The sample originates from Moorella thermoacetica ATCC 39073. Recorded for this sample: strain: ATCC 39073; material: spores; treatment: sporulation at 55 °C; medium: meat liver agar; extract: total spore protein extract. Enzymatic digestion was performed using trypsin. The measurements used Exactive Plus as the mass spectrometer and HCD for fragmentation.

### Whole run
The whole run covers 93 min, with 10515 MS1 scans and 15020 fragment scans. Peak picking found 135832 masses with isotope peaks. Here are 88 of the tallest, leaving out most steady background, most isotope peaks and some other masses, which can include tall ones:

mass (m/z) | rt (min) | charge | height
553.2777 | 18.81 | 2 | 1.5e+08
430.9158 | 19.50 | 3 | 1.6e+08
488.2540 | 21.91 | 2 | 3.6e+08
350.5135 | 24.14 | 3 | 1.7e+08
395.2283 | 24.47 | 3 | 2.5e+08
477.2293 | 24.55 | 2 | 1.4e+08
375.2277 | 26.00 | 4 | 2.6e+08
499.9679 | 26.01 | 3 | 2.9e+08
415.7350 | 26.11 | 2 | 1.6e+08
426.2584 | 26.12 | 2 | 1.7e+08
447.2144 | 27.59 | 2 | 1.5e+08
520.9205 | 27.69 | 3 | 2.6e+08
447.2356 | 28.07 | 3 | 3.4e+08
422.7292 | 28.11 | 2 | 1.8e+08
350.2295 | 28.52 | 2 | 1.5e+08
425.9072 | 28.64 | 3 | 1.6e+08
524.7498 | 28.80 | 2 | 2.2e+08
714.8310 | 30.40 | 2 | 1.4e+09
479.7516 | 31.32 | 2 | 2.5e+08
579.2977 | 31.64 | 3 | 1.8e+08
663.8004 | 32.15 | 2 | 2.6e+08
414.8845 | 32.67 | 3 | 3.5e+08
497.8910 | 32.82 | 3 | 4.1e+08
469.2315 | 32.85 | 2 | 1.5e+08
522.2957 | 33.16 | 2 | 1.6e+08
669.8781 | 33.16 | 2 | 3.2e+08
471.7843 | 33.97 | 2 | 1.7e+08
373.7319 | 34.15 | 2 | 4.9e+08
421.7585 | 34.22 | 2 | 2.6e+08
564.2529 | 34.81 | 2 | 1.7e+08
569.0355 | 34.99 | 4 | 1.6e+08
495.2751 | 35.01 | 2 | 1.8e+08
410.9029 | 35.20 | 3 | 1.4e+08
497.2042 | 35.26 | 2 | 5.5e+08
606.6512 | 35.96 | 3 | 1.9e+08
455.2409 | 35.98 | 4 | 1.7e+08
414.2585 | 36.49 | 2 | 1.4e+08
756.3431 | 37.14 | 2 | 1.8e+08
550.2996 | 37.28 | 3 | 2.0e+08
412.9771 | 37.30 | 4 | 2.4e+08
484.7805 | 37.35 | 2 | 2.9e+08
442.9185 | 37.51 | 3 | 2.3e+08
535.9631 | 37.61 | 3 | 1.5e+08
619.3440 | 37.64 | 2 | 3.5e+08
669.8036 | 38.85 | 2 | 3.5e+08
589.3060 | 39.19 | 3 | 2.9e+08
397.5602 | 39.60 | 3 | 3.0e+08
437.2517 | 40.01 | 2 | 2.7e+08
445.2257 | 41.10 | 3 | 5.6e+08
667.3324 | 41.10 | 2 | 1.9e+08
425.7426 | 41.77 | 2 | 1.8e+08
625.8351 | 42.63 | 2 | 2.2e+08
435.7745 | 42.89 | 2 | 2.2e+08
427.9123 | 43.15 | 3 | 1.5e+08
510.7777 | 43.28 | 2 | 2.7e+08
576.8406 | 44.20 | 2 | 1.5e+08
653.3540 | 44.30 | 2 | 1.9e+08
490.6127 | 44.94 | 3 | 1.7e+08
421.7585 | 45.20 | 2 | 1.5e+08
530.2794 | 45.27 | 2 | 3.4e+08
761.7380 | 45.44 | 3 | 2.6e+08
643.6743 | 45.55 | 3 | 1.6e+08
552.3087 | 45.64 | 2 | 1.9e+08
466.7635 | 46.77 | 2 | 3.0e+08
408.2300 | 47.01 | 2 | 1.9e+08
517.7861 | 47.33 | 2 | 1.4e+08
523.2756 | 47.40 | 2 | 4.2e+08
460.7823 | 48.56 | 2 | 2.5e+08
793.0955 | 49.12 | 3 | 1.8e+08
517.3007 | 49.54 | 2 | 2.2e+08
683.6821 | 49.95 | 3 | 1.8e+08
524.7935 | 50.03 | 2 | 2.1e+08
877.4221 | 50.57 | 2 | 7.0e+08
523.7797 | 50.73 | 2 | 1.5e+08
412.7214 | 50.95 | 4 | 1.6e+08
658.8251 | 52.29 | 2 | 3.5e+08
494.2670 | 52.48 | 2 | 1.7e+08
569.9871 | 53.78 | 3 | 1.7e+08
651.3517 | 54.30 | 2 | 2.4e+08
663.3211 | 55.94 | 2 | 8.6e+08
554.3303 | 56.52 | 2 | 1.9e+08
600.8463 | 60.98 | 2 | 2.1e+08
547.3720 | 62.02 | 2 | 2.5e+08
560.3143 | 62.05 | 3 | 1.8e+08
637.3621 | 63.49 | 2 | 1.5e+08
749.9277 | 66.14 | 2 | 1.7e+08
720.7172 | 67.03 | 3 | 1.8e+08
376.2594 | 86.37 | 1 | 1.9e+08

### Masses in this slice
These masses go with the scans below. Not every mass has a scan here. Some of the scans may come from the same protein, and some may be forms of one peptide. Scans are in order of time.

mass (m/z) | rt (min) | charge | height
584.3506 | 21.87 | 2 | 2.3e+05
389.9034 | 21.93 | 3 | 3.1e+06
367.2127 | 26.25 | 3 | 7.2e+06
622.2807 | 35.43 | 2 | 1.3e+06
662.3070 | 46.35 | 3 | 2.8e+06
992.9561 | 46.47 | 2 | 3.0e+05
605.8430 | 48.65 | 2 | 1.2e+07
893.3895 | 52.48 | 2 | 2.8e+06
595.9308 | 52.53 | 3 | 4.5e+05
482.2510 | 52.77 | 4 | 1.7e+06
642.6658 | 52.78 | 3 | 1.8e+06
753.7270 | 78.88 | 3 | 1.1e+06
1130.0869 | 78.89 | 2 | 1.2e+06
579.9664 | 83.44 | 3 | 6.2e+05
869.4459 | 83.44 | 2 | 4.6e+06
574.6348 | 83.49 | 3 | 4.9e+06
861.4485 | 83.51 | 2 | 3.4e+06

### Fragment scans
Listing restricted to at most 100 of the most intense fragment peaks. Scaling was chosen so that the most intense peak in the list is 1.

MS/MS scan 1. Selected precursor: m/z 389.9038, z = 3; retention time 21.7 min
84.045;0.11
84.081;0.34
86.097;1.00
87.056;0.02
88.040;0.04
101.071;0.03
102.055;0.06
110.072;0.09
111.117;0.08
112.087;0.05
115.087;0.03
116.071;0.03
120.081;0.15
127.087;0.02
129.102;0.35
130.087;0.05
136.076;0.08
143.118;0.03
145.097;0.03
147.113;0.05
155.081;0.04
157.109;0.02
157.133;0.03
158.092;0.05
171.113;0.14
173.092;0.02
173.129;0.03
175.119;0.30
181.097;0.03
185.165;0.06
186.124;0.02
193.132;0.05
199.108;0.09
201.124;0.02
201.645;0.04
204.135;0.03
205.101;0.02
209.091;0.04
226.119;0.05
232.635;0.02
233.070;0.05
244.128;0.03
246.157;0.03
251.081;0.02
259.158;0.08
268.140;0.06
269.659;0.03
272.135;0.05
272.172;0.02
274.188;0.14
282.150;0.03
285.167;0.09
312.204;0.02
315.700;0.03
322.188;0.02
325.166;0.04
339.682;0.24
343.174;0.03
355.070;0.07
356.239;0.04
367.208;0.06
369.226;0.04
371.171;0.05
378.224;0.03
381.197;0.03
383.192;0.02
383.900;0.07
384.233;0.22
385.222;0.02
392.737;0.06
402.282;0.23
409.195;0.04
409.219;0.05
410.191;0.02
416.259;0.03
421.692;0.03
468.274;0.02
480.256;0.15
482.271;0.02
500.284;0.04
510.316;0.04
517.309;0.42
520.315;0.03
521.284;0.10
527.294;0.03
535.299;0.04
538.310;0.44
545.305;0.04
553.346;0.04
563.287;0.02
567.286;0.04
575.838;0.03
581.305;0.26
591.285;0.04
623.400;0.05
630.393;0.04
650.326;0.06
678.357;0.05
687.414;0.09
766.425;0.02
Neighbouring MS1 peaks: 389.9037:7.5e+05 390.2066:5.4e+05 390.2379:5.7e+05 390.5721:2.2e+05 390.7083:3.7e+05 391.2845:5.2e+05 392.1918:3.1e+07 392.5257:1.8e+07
Peaks accounted for:
- 175.119: y(1)+
- 274.188: y(2)+
- 402.282: y(3)+
- 201.645: y(3)++
- 517.309: y(4)+
- 259.158: y(4)++
- 630.393: y(5)+
- 315.700: y(5)++
- 687.414: y(6)+
- 392.737: y(7)++
- 285.167: b(2)+
- 384.233: b(3)+
- 538.310: b(5)+
- 269.659: b(5)++
- 766.425: b(7)+
- 157.109: y(1)-H2O+
- 158.092: y(1)-NH3+
- 193.132: y(3)-NH3++
- 500.284: y(4)-NH3+
- 268.140: b(2)-NH3+
- 367.208: b(3)-NH3+
- 232.635: b(4)-NH3++
- 521.284: b(5)-NH3+
- 101.071: a(1)+
- 356.239: a(3)+
- 510.316: a(5)+
- 383.900: parent-H2O+++
- 127.087: internal-PG-CO
- 143.118: internal-GI-CO
- 155.081: internal-PG
- 171.113: internal-GI
- 244.128: internal-DK
- 383.192: internal-PGID
- 84.045: Q-NH3 immonium
- 84.081: K-NH3 immonium
- 86.097: L/I immonium
- 88.040: D immonium
- 112.087: R-NH3 immonium
Candidates:
* QRVPGIDKVR - high
Protein: 2-isopropylmalate synthase (leuA, Q2RG97)

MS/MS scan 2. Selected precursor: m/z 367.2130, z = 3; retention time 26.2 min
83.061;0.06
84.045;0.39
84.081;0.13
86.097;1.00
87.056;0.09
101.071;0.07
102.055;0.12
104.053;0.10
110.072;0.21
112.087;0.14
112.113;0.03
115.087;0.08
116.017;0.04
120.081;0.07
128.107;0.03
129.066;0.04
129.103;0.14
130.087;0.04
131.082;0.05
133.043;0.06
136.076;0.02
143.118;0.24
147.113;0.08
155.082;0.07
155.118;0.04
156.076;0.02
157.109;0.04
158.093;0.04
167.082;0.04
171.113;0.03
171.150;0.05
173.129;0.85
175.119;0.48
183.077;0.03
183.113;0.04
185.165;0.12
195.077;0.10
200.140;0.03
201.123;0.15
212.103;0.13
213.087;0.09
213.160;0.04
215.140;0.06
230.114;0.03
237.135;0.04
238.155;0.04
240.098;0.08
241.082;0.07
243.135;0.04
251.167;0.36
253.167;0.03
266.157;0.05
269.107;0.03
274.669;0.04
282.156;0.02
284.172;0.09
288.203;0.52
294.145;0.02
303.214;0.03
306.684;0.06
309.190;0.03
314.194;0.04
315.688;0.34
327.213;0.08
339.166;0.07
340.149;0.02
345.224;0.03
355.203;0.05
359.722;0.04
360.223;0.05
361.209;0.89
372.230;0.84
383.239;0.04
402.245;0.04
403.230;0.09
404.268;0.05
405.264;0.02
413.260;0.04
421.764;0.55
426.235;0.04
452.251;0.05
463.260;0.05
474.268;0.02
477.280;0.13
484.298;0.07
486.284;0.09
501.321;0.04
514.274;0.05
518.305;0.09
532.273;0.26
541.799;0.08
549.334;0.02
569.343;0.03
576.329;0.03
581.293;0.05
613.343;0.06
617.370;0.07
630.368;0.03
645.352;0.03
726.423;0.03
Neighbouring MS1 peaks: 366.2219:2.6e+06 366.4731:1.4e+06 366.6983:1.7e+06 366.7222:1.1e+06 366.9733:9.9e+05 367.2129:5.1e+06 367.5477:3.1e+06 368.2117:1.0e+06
Peaks accounted for:
- 175.119: y(1)+
- 501.321: y(4)+
- 251.167: y(4)++
- 630.368: y(5)+
- 315.688: y(5)++
- 372.230: y(6)++
- 421.764: y(7)++
- 486.284: y(8)++
- 463.260: b(8)++
- 157.109: y(1)-H2O+
- 158.093: y(1)-NH3+
- 314.194: y(2)-NH3+
- 413.260: y(3)-NH3+
- 484.298: y(4)-NH3+
- 613.343: y(5)-NH3+
- 306.684: y(5)-H2O++
- 726.423: y(6)-NH3+
- 477.280: y(8)-H2O++
- 240.098: b(2)-H2O+
- 241.082: b(2)-NH3+
- 339.166: b(3)-H2O+
- 340.149: b(3)-NH3+
- 452.251: b(4)-H2O+
- 581.293: b(5)-H2O+
- 101.071: a(1)+
- 230.114: a(2)+
- 361.209: parent-H2O+++
- 143.118: internal-AV-CO
- 171.113: internal-AV
- 185.165: internal-VL-CO
- 213.160: internal-VL
- 215.140: internal-LE-CO
- 243.135: internal-LE
- 327.213: internal-AVR
- 84.045: E-H2O immonium
- 86.097: L/I immonium
- 102.055: E immonium
- 112.087: R-NH3 immonium
Candidates:
* QEVLEAVRR - high
Protein: 2-isopropylmalate synthase (leuA, Q2RG97)

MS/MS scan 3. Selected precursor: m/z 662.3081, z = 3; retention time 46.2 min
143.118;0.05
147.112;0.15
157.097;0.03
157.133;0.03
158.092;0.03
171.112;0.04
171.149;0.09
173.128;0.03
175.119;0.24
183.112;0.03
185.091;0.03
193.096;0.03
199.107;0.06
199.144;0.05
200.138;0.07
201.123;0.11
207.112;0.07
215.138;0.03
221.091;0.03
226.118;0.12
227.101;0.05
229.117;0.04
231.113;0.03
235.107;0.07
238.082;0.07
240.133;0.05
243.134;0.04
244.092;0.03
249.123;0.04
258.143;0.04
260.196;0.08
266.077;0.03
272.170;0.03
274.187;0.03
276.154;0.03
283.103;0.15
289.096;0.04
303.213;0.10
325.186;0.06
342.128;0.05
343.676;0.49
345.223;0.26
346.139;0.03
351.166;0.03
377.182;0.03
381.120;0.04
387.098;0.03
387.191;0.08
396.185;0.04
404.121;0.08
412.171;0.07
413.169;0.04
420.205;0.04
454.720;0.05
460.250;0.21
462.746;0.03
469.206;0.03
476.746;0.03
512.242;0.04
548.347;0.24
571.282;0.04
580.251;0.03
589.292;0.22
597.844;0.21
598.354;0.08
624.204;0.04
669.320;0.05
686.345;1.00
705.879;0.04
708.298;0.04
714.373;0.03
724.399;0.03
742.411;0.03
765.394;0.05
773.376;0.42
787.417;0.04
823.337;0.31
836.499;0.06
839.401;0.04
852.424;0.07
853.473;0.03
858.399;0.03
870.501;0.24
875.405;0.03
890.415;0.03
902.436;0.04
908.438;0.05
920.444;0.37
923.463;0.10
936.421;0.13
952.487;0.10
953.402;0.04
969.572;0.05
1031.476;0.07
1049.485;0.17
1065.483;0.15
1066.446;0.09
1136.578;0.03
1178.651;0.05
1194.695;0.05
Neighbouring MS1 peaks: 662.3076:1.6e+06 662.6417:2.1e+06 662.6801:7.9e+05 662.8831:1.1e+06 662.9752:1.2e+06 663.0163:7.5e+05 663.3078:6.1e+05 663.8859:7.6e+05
Peaks accounted for:
- 175.119: y(1)+
- 274.187: y(2)+
- 345.223: y(3)+
- 460.250: y(4)+
- 589.292: y(5)+
- 686.345: y(6)+
- 343.676: y(6)++
- 773.376: y(7)+
- 387.191: y(7)++
- 920.444: y(8)+
- 1049.485: y(9)+
- 200.138: b(2)+
- 580.251: b(5)+
- 823.337: b(7)+
- 412.171: b(7)++
- 936.421: b(8)+
- 158.092: y(1)-NH3+
- 571.282: y(5)-H2O+
- 669.320: y(6)-NH3+
- 902.436: y(8)-H2O+
- 1031.476: y(9)-H2O+
- 183.112: b(2)-NH3+
- 240.133: b(3)-NH3+
- 143.118: internal-AV-CO
- 157.097: internal-SP-CO
- 171.112: internal-AV
- 185.091: internal-SP
- 193.096: internal-GY-CO
- 199.107: internal-PE-CO
- 201.123: internal-DI-CO
- 207.112: internal-FS-CO
- 215.138: internal-IE-CO
- 221.091: internal-GY
- 227.101: internal-PE
- 229.117: internal-DI
- 235.107: internal-FS
- 243.134: internal-IE
- 244.092: internal-QD
- 289.096: internal-C[+57.0215]Q
- 342.128: internal-PED
- 381.120: internal-GYC[+57.0215]
- 404.121: internal-C[+57.0215]QD
Candidates:
* AKGYC[+57.0215]QDIEFSPEDAVR - high
Protein: 2-isopropylmalate synthase (leuA, Q2RG97)

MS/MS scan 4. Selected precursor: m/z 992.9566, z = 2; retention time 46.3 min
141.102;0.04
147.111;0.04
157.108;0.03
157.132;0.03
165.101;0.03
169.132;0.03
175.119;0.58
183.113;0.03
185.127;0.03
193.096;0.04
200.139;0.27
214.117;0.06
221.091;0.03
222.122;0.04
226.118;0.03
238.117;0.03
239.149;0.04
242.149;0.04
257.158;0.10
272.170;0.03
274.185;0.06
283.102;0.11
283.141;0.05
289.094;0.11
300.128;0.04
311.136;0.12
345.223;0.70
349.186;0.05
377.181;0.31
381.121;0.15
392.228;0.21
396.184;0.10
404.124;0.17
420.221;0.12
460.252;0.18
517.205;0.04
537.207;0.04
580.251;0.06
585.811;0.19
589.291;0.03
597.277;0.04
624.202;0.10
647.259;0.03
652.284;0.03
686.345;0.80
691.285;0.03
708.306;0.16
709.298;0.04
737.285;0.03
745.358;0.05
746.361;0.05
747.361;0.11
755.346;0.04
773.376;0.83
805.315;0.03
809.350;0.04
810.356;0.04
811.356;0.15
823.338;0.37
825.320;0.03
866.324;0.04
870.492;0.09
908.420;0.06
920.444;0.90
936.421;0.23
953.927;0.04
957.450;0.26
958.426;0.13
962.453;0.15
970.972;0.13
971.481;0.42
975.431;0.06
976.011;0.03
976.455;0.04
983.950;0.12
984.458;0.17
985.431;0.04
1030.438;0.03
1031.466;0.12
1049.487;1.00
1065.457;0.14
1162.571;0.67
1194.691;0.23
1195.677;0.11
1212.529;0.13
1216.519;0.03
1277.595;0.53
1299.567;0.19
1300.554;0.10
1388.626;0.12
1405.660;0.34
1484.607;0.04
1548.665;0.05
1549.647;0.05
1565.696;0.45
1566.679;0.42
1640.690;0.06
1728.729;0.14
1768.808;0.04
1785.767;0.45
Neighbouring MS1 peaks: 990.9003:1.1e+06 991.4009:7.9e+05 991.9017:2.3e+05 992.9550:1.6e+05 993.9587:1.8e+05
Same neutral mass as scan 3, in a different charge state and at about the same time. The peaks in common include scan 3's y(2)+, y(3)+, y(4)+, y(5)+, y(6)+, y(7)+, y(8)+ and y(9)+.
Peaks accounted for:
- 175.119: y(1)+
- 274.185: y(2)+
- 345.223: y(3)+
- 460.252: y(4)+
- 589.291: y(5)+
- 686.345: y(6)+
- 773.376: y(7)+
- 920.444: y(8)+
- 1049.487: y(9)+
- 1162.571: y(10)+
- 1277.595: y(11)+
- 1405.660: y(12)+
- 1565.696: y(13)+
- 1728.729: y(14)+
- 1785.767: y(15)+
- 957.450: y(16)++
- 200.139: b(2)+
- 257.158: b(3)+
- 420.221: b(4)+
- 580.251: b(5)+
- 708.306: b(6)+
- 823.338: b(7)+
- 936.421: b(8)+
- 1065.457: b(9)+
- 1212.529: b(10)+
- 1299.567: b(11)+
- 1640.690: b(14)+
- 157.108: y(1)-H2O+
- 1031.466: y(9)-H2O+
- 1388.626: y(12)-NH3+
- 1548.665: y(13)-NH3+
- 183.113: b(2)-NH3+
- 239.149: b(3)-H2O+
- 691.285: b(6)-NH3+
- 805.315: b(7)-H2O+
- 392.228: a(4)+
- 908.420: a(8)+
- 983.950: parent-H2O++
- 193.096: internal-GY-CO
- 221.091: internal-GY
- 289.094: internal-C[+57.0215]Q
- 349.186: internal-KGY
- 381.121: internal-GYC[+57.0215]
- 404.124: internal-C[+57.0215]QD
- 517.205: internal-C[+57.0215]QDI
- 984.458: parent-H2O++ 13C
Candidates:
* AKGYC[+57.0215]QDIEFSPEDAVR - high
Protein: 2-isopropylmalate synthase (leuA, Q2RG97)

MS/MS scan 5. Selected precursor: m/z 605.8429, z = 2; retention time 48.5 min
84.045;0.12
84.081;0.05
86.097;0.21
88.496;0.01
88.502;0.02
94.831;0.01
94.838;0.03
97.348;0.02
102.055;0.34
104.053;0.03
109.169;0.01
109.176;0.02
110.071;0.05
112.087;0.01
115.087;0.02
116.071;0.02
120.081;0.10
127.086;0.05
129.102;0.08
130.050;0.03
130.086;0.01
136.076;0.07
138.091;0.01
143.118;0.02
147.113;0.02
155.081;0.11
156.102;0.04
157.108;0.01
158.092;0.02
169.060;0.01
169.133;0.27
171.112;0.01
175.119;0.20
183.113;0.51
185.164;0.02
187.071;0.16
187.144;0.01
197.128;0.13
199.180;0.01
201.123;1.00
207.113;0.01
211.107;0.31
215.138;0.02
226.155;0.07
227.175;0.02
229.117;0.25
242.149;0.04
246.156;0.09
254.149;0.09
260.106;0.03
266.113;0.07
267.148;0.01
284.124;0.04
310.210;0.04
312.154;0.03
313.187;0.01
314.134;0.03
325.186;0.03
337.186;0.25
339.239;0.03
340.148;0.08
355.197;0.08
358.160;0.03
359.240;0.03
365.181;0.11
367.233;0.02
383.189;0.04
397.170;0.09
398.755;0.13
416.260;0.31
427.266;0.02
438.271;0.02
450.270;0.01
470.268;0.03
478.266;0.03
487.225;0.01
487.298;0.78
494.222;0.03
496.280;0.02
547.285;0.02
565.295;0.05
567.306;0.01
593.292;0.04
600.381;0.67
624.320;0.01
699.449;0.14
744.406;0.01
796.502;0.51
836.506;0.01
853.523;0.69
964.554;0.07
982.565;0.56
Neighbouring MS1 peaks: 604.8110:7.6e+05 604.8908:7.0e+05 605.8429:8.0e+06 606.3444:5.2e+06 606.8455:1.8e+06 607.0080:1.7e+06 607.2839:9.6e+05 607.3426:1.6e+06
Peaks accounted for:
- 175.119: y(1)+
- 246.156: y(2)+
- 359.240: y(3)+
- 416.260: y(4)+
- 487.298: y(5)+
- 600.381: y(6)+
- 699.449: y(7)+
- 796.502: y(8)+
- 398.755: y(8)++
- 853.523: y(9)+
- 427.266: y(9)++
- 982.565: y(10)+
- 229.117: b(2)+
- 358.160: b(3)+
- 157.108: y(1)-H2O+
- 158.092: y(1)-NH3+
- 470.268: y(5)-NH3+
- 964.554: y(10)-H2O+
- 211.107: b(2)-H2O+
- 340.148: b(3)-H2O+
- 397.170: b(4)-H2O+
- 494.222: b(5)-H2O+
- 593.292: b(6)-H2O+
- 102.055: a(1)+
- 201.123: a(2)+
- 127.086: internal-GP-CO
- 143.118: internal-GL-CO
- 155.081: internal-GP
- 169.060: internal-EG-H2O
- 169.133: internal-PV-CO
- 171.112: internal-GL
- 187.071: internal-EG
- 197.128: internal-PV
- 242.149: internal-IAG
- 254.149: internal-GPV
- 266.113: internal-EGP-H2O
- 284.124: internal-EGP
- 310.210: internal-PVI
- 313.187: internal-AGLA
- 367.233: internal-GPVI
- 383.189: internal-VEGP
- 438.271: internal-PVIAG
- 84.045: E-H2O immonium
- 86.097: L/I immonium
- 112.087: R-NH3 immonium
Candidates:
* EVEGPVIAGLAR - high
Protein: 2-isopropylmalate synthase (leuA, Q2RG97)

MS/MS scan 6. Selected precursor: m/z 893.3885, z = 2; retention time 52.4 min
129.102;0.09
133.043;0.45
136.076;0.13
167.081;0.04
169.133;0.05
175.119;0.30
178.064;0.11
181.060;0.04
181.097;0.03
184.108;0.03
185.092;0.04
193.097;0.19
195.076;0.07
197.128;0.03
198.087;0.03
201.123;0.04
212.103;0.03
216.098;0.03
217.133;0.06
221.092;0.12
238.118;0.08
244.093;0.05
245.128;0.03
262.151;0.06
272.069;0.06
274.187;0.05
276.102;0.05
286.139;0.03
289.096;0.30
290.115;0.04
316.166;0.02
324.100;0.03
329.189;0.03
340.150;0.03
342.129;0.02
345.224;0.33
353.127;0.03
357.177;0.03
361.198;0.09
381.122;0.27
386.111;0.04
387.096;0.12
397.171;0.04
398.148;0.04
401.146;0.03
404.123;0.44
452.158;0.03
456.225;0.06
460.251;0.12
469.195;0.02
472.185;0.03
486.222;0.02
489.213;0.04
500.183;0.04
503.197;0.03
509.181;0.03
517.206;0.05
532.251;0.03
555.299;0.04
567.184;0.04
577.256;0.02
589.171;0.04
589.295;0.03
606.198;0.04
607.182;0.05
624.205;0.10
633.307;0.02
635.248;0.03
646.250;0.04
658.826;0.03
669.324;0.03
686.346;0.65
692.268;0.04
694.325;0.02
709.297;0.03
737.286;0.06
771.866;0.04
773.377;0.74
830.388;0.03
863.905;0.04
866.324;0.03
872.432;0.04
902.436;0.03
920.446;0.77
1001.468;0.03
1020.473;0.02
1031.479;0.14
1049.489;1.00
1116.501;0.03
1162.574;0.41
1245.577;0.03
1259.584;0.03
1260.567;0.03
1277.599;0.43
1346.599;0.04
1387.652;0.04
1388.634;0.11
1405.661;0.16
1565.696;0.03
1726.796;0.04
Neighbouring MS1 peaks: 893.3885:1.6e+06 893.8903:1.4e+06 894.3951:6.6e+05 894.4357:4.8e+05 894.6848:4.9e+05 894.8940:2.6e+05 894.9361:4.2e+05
Compared with scan 4, this peptide measures about 199.14 Da lighter. The peaks in common include scan 4's y(6)+, y(7)+, y(8)+, y(9)+, y(10)+, y(11)+, y(12)+ and y(13)+. Shifted by that mass: scan 4's b(4)+ to 221.092 (b(2)+ here), b(5)+ to 381.122 (b(3)+ here), b(6)+ to 509.181 (b(4)+ here), b(7)+ to 624.205 (b(5)+ here), b(8)+ to 737.286 (b(6)+ here).
Peaks accounted for:
- 175.119: y(1)+
- 274.187: y(2)+
- 345.224: y(3)+
- 460.251: y(4)+
- 589.295: y(5)+
- 686.346: y(6)+
- 773.377: y(7)+
- 920.446: y(8)+
- 1049.489: y(9)+
- 1162.574: y(10)+
- 1277.599: y(11)+
- 1405.661: y(12)+
- 1565.696: y(13)+
- 221.092: b(2)+
- 381.122: b(3)+
- 509.181: b(4)+
- 624.205: b(5)+
- 737.286: b(6)+
- 669.324: y(6)-NH3+
- 902.436: y(8)-H2O+
- 1031.479: y(9)-H2O+
- 1259.584: y(11)-H2O+
- 1260.567: y(11)-NH3+
- 1387.652: y(12)-H2O+
- 1388.634: y(12)-NH3+
- 694.325: y(12)-H2O++
- 606.198: b(5)-H2O+
- 607.182: b(5)-NH3+
- 193.097: a(2)+
- 353.127: a(3)+
- 709.297: a(6)+
- 167.081: internal-SP-H2O
- 185.092: internal-SP
- 216.098: internal-QD-CO
- 244.093: internal-QD
- 286.139: internal-DAV
- 289.096: internal-C[+57.0215]Q
- 324.100: internal-YC[+57.0215]
- 342.129: internal-PED
- 357.177: internal-QDI
- 404.123: internal-C[+57.0215]QD
- 452.158: internal-YC[+57.0215]Q
- 486.222: internal-QDIE
- 517.206: internal-C[+57.0215]QDI
- 567.184: internal-YC[+57.0215]QD
- 133.043: C(cam) immonium
- 136.076: Y immonium
Candidates:
* GYC[+57.0215]QDIEFSPEDAVR - high
Protein: 2-isopropylmalate synthase (leuA, Q2RG97)

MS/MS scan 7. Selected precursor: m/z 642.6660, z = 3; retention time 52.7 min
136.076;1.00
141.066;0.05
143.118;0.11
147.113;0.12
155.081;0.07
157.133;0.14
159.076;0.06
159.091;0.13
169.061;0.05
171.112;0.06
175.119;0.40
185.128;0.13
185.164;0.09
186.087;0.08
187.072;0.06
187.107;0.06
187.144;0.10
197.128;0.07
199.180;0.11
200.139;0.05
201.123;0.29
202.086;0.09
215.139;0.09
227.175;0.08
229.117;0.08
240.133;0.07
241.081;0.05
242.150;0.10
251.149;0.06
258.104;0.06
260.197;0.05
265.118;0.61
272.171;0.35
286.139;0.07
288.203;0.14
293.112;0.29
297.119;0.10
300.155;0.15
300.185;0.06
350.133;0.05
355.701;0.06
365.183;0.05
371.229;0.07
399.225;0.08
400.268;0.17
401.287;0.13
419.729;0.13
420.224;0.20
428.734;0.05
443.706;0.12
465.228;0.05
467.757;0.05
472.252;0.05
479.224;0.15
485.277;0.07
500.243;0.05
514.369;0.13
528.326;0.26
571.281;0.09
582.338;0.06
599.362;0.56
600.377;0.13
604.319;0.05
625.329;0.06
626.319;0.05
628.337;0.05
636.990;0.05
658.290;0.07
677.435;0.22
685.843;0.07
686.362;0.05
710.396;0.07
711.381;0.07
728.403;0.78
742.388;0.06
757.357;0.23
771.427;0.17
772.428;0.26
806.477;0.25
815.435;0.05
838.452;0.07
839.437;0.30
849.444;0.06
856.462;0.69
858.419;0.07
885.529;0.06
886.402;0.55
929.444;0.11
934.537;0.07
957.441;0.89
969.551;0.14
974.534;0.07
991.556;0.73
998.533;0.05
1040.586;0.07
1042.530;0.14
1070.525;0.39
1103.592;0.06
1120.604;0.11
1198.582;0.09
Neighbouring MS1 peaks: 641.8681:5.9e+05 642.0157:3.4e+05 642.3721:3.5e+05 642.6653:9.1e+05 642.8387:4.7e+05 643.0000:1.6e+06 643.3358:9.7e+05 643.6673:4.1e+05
Peaks accounted for:
- 175.119: y(1)+
- 272.171: y(2)+
- 400.268: y(3)+
- 528.326: y(4)+
- 599.362: y(5)+
- 300.185: y(5)++
- 728.403: y(6)+
- 856.462: y(7)+
- 428.734: y(7)++
- 969.551: y(8)+
- 485.277: y(8)++
- 1040.586: y(9)+
- 849.444: y(14)++
- 604.319: y(15)+++
- 229.117: b(2)+
- 500.243: b(4)+
- 571.281: b(5)+
- 757.357: b(6)+
- 886.402: b(7)+
- 443.706: b(7)++
- 957.441: b(8)+
- 479.224: b(8)++
- 1070.525: b(9)+
- 1198.582: b(10)+
- 582.338: y(5)-NH3+
- 710.396: y(6)-H2O+
- 711.381: y(6)-NH3+
- 355.701: y(6)-H2O++
- 838.452: y(7)-H2O+
- 839.437: y(7)-NH3+
- 419.729: y(7)-H2O++
- 420.224: y(7)-NH3++
- 201.123: a(2)+
- 472.252: a(4)+
- 929.444: a(8)+
- 1042.530: a(9)+
- 636.990: parent-NH3+++
- 157.133: internal-AL-CO
- 185.128: internal-AL
- 242.150: internal-LQ
- 159.091: W immonium
Candidates:
* DIDRAWEALQEAQKPR - high
Protein: 2-isopropylmalate synthase (leuA, Q2RG97)

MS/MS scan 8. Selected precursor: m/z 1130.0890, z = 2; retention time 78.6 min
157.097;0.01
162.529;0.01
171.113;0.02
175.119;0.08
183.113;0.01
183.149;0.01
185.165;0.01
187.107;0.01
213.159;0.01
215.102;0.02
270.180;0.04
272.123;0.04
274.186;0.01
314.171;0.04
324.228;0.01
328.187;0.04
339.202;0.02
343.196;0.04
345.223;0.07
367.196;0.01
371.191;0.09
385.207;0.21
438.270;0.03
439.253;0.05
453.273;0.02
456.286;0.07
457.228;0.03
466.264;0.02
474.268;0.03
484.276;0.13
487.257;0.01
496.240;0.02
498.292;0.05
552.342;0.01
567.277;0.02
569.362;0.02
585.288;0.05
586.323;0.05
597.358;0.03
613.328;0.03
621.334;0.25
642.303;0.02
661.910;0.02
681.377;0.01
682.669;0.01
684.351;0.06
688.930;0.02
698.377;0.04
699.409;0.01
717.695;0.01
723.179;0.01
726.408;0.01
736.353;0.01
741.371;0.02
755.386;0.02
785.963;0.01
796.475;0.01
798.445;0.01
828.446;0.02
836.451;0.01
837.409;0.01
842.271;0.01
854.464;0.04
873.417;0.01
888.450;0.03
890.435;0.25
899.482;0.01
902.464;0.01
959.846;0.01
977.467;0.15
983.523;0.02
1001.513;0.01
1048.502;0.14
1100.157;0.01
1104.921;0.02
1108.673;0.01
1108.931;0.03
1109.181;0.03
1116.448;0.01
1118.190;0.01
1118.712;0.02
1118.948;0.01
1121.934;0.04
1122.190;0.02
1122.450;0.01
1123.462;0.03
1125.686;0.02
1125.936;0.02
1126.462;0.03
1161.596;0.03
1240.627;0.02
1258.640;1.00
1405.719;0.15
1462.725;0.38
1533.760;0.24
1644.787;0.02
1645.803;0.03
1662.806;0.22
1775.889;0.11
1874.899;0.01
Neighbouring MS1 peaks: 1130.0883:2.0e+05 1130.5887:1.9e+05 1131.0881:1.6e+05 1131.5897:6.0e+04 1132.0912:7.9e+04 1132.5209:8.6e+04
Peaks accounted for:
- 175.119: y(1)+
- 274.186: y(2)+
- 345.223: y(3)+
- 474.268: y(4)+
- 621.334: y(5)+
- 736.353: y(6)+
- 890.435: y(8)+
- 977.467: y(9)+
- 1048.502: y(10)+
- 1161.596: y(11)+
- 1258.640: y(12)+
- 1405.719: y(13)+
- 1462.725: y(14)+
- 1533.760: y(15)+
- 1662.806: y(16)+
- 1775.889: y(17)+
- 888.450: y(17)++
- 171.113: b(2)+
- 270.180: b(3)+
- 385.207: b(4)+
- 484.276: b(5)+
- 597.358: b(6)+
- 726.408: b(7)+
- 854.464: b(9)+
- 1240.627: y(12)-H2O+
- 1644.787: y(16)-H2O+
- 367.196: b(4)-H2O+
- 466.264: b(5)-H2O+
- 836.451: b(9)-H2O+
- 983.523: b(10)-H2O+
- 569.362: a(6)+
- 157.097: internal-GV
- 185.165: internal-VI-CO
- 187.107: internal-VD-CO
- 213.159: internal-VI
- 215.102: internal-VD
- 272.123: internal-GVD
- 314.171: internal-VDV
- 328.187: internal-DVI
- 371.191: internal-GVDV
- 457.228: internal-DVIE
- 1645.803: y(16)-H2O+ 13C
Candidates:
* LGVDVIEAGFPIASPGDFEAVR - high
Protein: 2-isopropylmalate synthase (leuA, Q2RG97)

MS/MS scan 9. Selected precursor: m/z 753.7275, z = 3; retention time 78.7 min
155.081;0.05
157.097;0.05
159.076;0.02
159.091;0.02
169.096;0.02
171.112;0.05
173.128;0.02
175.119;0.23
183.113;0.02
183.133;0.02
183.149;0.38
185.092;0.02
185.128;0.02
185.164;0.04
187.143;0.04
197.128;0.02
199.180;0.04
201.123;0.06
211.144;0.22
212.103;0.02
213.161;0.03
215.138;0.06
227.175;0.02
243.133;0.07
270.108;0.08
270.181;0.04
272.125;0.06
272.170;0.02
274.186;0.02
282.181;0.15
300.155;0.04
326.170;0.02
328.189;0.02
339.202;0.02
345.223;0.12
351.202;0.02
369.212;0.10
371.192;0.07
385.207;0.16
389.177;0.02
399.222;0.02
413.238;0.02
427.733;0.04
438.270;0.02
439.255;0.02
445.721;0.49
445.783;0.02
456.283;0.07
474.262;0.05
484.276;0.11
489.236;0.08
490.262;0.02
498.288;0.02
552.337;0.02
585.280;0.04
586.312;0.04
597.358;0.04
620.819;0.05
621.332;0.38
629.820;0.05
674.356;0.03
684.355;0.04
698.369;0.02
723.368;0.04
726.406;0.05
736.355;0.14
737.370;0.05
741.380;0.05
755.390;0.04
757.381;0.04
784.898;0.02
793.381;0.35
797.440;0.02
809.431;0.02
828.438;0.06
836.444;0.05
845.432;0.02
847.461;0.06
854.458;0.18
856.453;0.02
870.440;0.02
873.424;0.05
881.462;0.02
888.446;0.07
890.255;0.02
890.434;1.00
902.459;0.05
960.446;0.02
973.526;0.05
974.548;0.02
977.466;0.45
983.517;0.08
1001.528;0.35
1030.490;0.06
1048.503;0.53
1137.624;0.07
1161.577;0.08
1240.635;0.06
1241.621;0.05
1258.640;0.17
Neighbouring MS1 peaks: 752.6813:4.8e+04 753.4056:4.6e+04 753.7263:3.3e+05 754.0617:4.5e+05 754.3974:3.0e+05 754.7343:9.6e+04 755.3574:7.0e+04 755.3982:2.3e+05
The same neutral mass as scan 8, at another charge and at about the same time. Shared peaks include scan 8's y(5)+, y(6)+, y(8)+, y(9)+, y(10)+, y(11)+, y(12)+ and y(17)++.
Peaks accounted for:
- 175.119: y(1)+
- 274.186: y(2)+
- 345.223: y(3)+
- 474.262: y(4)+
- 621.332: y(5)+
- 736.355: y(6)+
- 793.381: y(7)+
- 890.434: y(8)+
- 445.721: y(8)++
- 977.466: y(9)+
- 489.236: y(9)++
- 1048.503: y(10)+
- 1161.577: y(11)+
- 1258.640: y(12)+
- 629.820: y(12)++
- 888.446: y(17)++
- 171.112: b(2)+
- 270.181: b(3)+
- 385.207: b(4)+
- 484.276: b(5)+
- 597.358: b(6)+
- 726.406: b(7)+
- 797.440: b(8)+
- 854.458: b(9)+
- 1001.528: b(10)+
- 960.446: y(9)-NH3+
- 1030.490: y(10)-H2O+
- 1240.635: y(12)-H2O+
- 1241.621: y(12)-NH3+
- 620.819: y(12)-H2O++
- 836.444: b(9)-H2O+
- 983.517: b(10)-H2O+
- 456.283: a(5)+
- 973.526: a(10)+
- 155.081: internal-PG
- 157.097: internal-GV
- 159.076: internal-AS
- 183.149: internal-PI-CO
- 185.092: internal-SP
- 185.128: internal-IA
- 185.164: internal-VI-CO
- 211.144: internal-PI
- 213.161: internal-VI
- 215.138: internal-IE-CO
- 243.133: internal-IE
- 270.108: internal-PGD
- 272.125: internal-GVD
- 282.181: internal-PIA
- 300.155: internal-EAV
- 369.212: internal-PIAS
- 371.192: internal-GVDV
- 413.238: internal-VIEA
Candidates:
* LGVDVIEAGFPIASPGDFEAVR - high
Protein: 2-isopropylmalate synthase (leuA, Q2RG97)

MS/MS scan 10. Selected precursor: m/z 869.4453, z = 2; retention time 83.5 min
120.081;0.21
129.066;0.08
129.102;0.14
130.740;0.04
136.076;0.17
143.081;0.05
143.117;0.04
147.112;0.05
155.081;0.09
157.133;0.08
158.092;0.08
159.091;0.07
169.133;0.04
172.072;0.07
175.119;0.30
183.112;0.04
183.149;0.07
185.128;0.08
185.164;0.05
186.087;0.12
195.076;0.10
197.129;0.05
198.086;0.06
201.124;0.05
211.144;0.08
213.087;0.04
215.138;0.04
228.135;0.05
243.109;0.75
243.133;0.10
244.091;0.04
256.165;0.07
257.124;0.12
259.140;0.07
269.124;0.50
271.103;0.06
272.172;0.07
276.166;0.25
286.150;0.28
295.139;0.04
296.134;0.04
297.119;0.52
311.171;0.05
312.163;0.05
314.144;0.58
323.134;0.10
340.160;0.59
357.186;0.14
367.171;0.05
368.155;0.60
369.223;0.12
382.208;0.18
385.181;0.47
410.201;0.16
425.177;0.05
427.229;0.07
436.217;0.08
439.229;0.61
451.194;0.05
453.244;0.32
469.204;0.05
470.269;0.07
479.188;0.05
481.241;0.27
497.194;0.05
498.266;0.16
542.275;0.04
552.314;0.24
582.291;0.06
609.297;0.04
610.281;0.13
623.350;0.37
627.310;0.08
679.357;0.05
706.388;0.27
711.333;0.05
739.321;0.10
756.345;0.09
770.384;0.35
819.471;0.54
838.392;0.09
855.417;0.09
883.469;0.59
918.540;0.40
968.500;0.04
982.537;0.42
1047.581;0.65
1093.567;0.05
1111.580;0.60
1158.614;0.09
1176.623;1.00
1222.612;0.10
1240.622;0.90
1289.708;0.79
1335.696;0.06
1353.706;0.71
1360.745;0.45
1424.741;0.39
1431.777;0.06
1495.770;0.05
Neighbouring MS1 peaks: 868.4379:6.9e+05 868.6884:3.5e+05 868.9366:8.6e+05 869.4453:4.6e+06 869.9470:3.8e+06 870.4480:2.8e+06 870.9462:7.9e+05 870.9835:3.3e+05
Peaks accounted for:
- 175.119: y(1)+
- 276.166: y(2)+
- 439.229: y(3)+
- 552.314: y(4)+
- 623.350: y(5)+
- 770.384: y(6)+
- 883.469: y(7)+
- 982.537: y(8)+
- 1111.580: y(9)+
- 1240.622: y(10)+
- 1353.706: y(11)+
- 1424.741: y(12)+
- 1495.770: y(13)+
- 129.066: b(2)+
- 243.109: b(3)+
- 314.144: b(4)+
- 385.181: b(5)+
- 498.266: b(6)+
- 627.310: b(7)+
- 756.345: b(8)+
- 855.417: b(9)+
- 968.500: b(10)+
- 158.092: y(1)-NH3+
- 259.140: y(2)-NH3+
- 706.388: y(6)-CH4SO+
- 819.471: y(7)-CH4SO+
- 918.540: y(8)-CH4SO+
- 1047.581: y(9)-CH4SO+
- 1093.567: y(9)-H2O+
- 1176.623: y(10)-CH4SO+
- 1222.612: y(10)-H2O+
- 1289.708: y(11)-CH4SO+
- 1335.696: y(11)-H2O+
- 1360.745: y(12)-CH4SO+
- 1431.777: y(13)-CH4SO+
- 296.134: b(4)-H2O+
- 297.119: b(4)-NH3+
- 367.171: b(5)-H2O+
- 368.155: b(5)-NH3+
- 481.241: b(6)-NH3+
- 609.297: b(7)-H2O+
- 610.281: b(7)-NH3+
- 739.321: b(8)-NH3+
- 838.392: b(9)-NH3+
- 286.150: a(4)+
- 357.186: a(5)+
- 470.269: a(6)+
- 143.081: internal-AA
- 157.133: internal-AL-CO
- 172.072: internal-GN
- 185.128: internal-AL
- 186.087: internal-NA
- 215.138: internal-LE-CO
- 243.133: internal-LE
- 256.165: internal-AAL
- 257.124: internal-NAA
- 136.076: Y immonium
Candidates:
* AGNAALEEVIM[+15.9949]ALYTR - high
Protein: 2-isopropylmalate synthase (leuA, Q2RG97)

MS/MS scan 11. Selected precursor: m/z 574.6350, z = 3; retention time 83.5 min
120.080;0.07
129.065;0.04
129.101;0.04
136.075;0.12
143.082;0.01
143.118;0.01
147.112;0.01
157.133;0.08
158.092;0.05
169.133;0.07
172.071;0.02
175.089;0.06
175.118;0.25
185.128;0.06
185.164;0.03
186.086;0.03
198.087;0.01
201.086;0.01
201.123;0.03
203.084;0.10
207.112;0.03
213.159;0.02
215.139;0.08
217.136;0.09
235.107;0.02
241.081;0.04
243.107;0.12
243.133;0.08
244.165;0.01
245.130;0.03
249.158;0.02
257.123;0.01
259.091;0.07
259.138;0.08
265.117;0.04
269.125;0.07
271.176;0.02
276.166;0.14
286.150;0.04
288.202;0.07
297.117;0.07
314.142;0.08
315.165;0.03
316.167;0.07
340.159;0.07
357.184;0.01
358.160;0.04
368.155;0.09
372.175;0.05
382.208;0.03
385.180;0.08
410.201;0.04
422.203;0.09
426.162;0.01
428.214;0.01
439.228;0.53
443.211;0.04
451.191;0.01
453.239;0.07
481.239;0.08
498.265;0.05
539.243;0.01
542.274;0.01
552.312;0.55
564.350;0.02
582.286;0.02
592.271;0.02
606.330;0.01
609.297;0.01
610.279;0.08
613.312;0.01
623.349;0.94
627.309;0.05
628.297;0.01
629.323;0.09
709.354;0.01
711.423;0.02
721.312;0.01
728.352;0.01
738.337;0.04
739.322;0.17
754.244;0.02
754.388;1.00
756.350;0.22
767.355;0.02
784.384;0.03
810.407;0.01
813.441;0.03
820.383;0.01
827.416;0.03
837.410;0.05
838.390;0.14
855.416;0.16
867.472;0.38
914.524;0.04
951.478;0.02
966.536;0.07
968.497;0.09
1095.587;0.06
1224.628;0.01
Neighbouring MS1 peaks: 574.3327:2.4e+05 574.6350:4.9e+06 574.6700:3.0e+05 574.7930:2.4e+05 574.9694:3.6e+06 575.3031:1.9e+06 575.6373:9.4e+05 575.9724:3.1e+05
Against scan 10, the neutral mass is about 15.99 Da lighter. Recurring here: that scan's b(8)+, b(9)+, b(10)+, y(1)+, y(2)+, y(3)+, y(4)+ and y(5)+. Moved by the same mass: scan 10's y(6)+ to 754.388, y(7)+ to 867.472, y(8)+ to 966.536, y(9)+ to 1095.587, y(10)+ to 1224.628.
Peaks accounted for:
- 175.118: y(1)+
- 276.166: y(2)+
- 439.228: y(3)+
- 552.312: y(4)+
- 623.349: y(5)+
- 754.388: y(6)+
- 867.472: y(7)+
- 966.536: y(8)+
- 1095.587: y(9)+
- 1224.628: y(10)+
- 129.065: b(2)+
- 243.107: b(3)+
- 314.142: b(4)+
- 385.180: b(5)+
- 498.265: b(6)+
- 627.309: b(7)+
- 756.350: b(8)+
- 855.416: b(9)+
- 968.497: b(10)+
- 158.092: y(1)-NH3+
- 259.138: y(2)-NH3+
- 422.203: y(3)-NH3+
- 297.117: b(4)-NH3+
- 368.155: b(5)-NH3+
- 481.239: b(6)-NH3+
- 609.297: b(7)-H2O+
- 610.279: b(7)-NH3+
- 738.337: b(8)-H2O+
- 739.322: b(8)-NH3+
- 837.410: b(9)-H2O+
- 838.390: b(9)-NH3+
- 951.478: b(10)-NH3+
- 286.150: a(4)+
- 357.184: a(5)+
- 728.352: a(8)+
- 143.082: internal-AA
- 157.133: internal-AL-CO
- 172.071: internal-GN
- 175.089: internal-MA-CO
- 185.128: internal-AL
- 185.164: internal-VI-CO
- 186.086: internal-NA
- 203.084: internal-MA
- 213.159: internal-VI
- 215.139: internal-LE-CO
- 217.136: internal-IM-CO
- 241.081: internal-EE-H2O
- 243.133: internal-LE
- 245.130: internal-IM
- 257.123: internal-NAA
- 259.091: internal-EE
- 265.117: internal-YT
- 316.167: internal-IMA
- 358.160: internal-EEV
- 372.175: internal-LEE
- 443.211: internal-ALEE
- 136.075: Y immonium
Candidates:
* AGNAALEEVIMALYTR - high
Protein: 2-isopropylmalate synthase (leuA, Q2RG97)

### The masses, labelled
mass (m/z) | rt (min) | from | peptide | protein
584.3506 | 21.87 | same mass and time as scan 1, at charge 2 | QRVPGIDKVR | leuA
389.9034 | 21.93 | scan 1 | QRVPGIDKVR | leuA
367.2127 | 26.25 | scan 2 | QEVLEAVRR | leuA
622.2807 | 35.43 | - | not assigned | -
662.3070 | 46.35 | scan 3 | AKGYC[+57.0215]QDIEFSPEDAVR | leuA
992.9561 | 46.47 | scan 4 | AKGYC[+57.0215]QDIEFSPEDAVR | leuA
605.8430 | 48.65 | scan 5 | EVEGPVIAGLAR | leuA
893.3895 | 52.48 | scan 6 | GYC[+57.0215]QDIEFSPEDAVR | leuA
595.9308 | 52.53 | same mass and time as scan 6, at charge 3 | GYC[+57.0215]QDIEFSPEDAVR | leuA
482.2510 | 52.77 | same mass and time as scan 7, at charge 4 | DIDRAWEALQEAQKPR | leuA
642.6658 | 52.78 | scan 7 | DIDRAWEALQEAQKPR | leuA
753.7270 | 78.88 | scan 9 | LGVDVIEAGFPIASPGDFEAVR | leuA
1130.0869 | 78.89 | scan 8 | LGVDVIEAGFPIASPGDFEAVR | leuA
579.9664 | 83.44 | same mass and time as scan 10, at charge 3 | AGNAALEEVIM[+15.9949]ALYTR | leuA
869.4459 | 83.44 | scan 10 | AGNAALEEVIM[+15.9949]ALYTR | leuA
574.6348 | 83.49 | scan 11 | AGNAALEEVIMALYTR | leuA
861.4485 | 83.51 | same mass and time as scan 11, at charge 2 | AGNAALEEVIMALYTR | leuA

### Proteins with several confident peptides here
- Scans 1, 2, 3, 4, 5, 6, 7, 8, 9, 10 and 11: 8 peptides of 2-isopropylmalate synthase (leuA, Q2RG97). These scans cover residues 41-62, 67-78, 83-98, 119-127, 132-148, 192-201 and 239-254 of its 517 residues.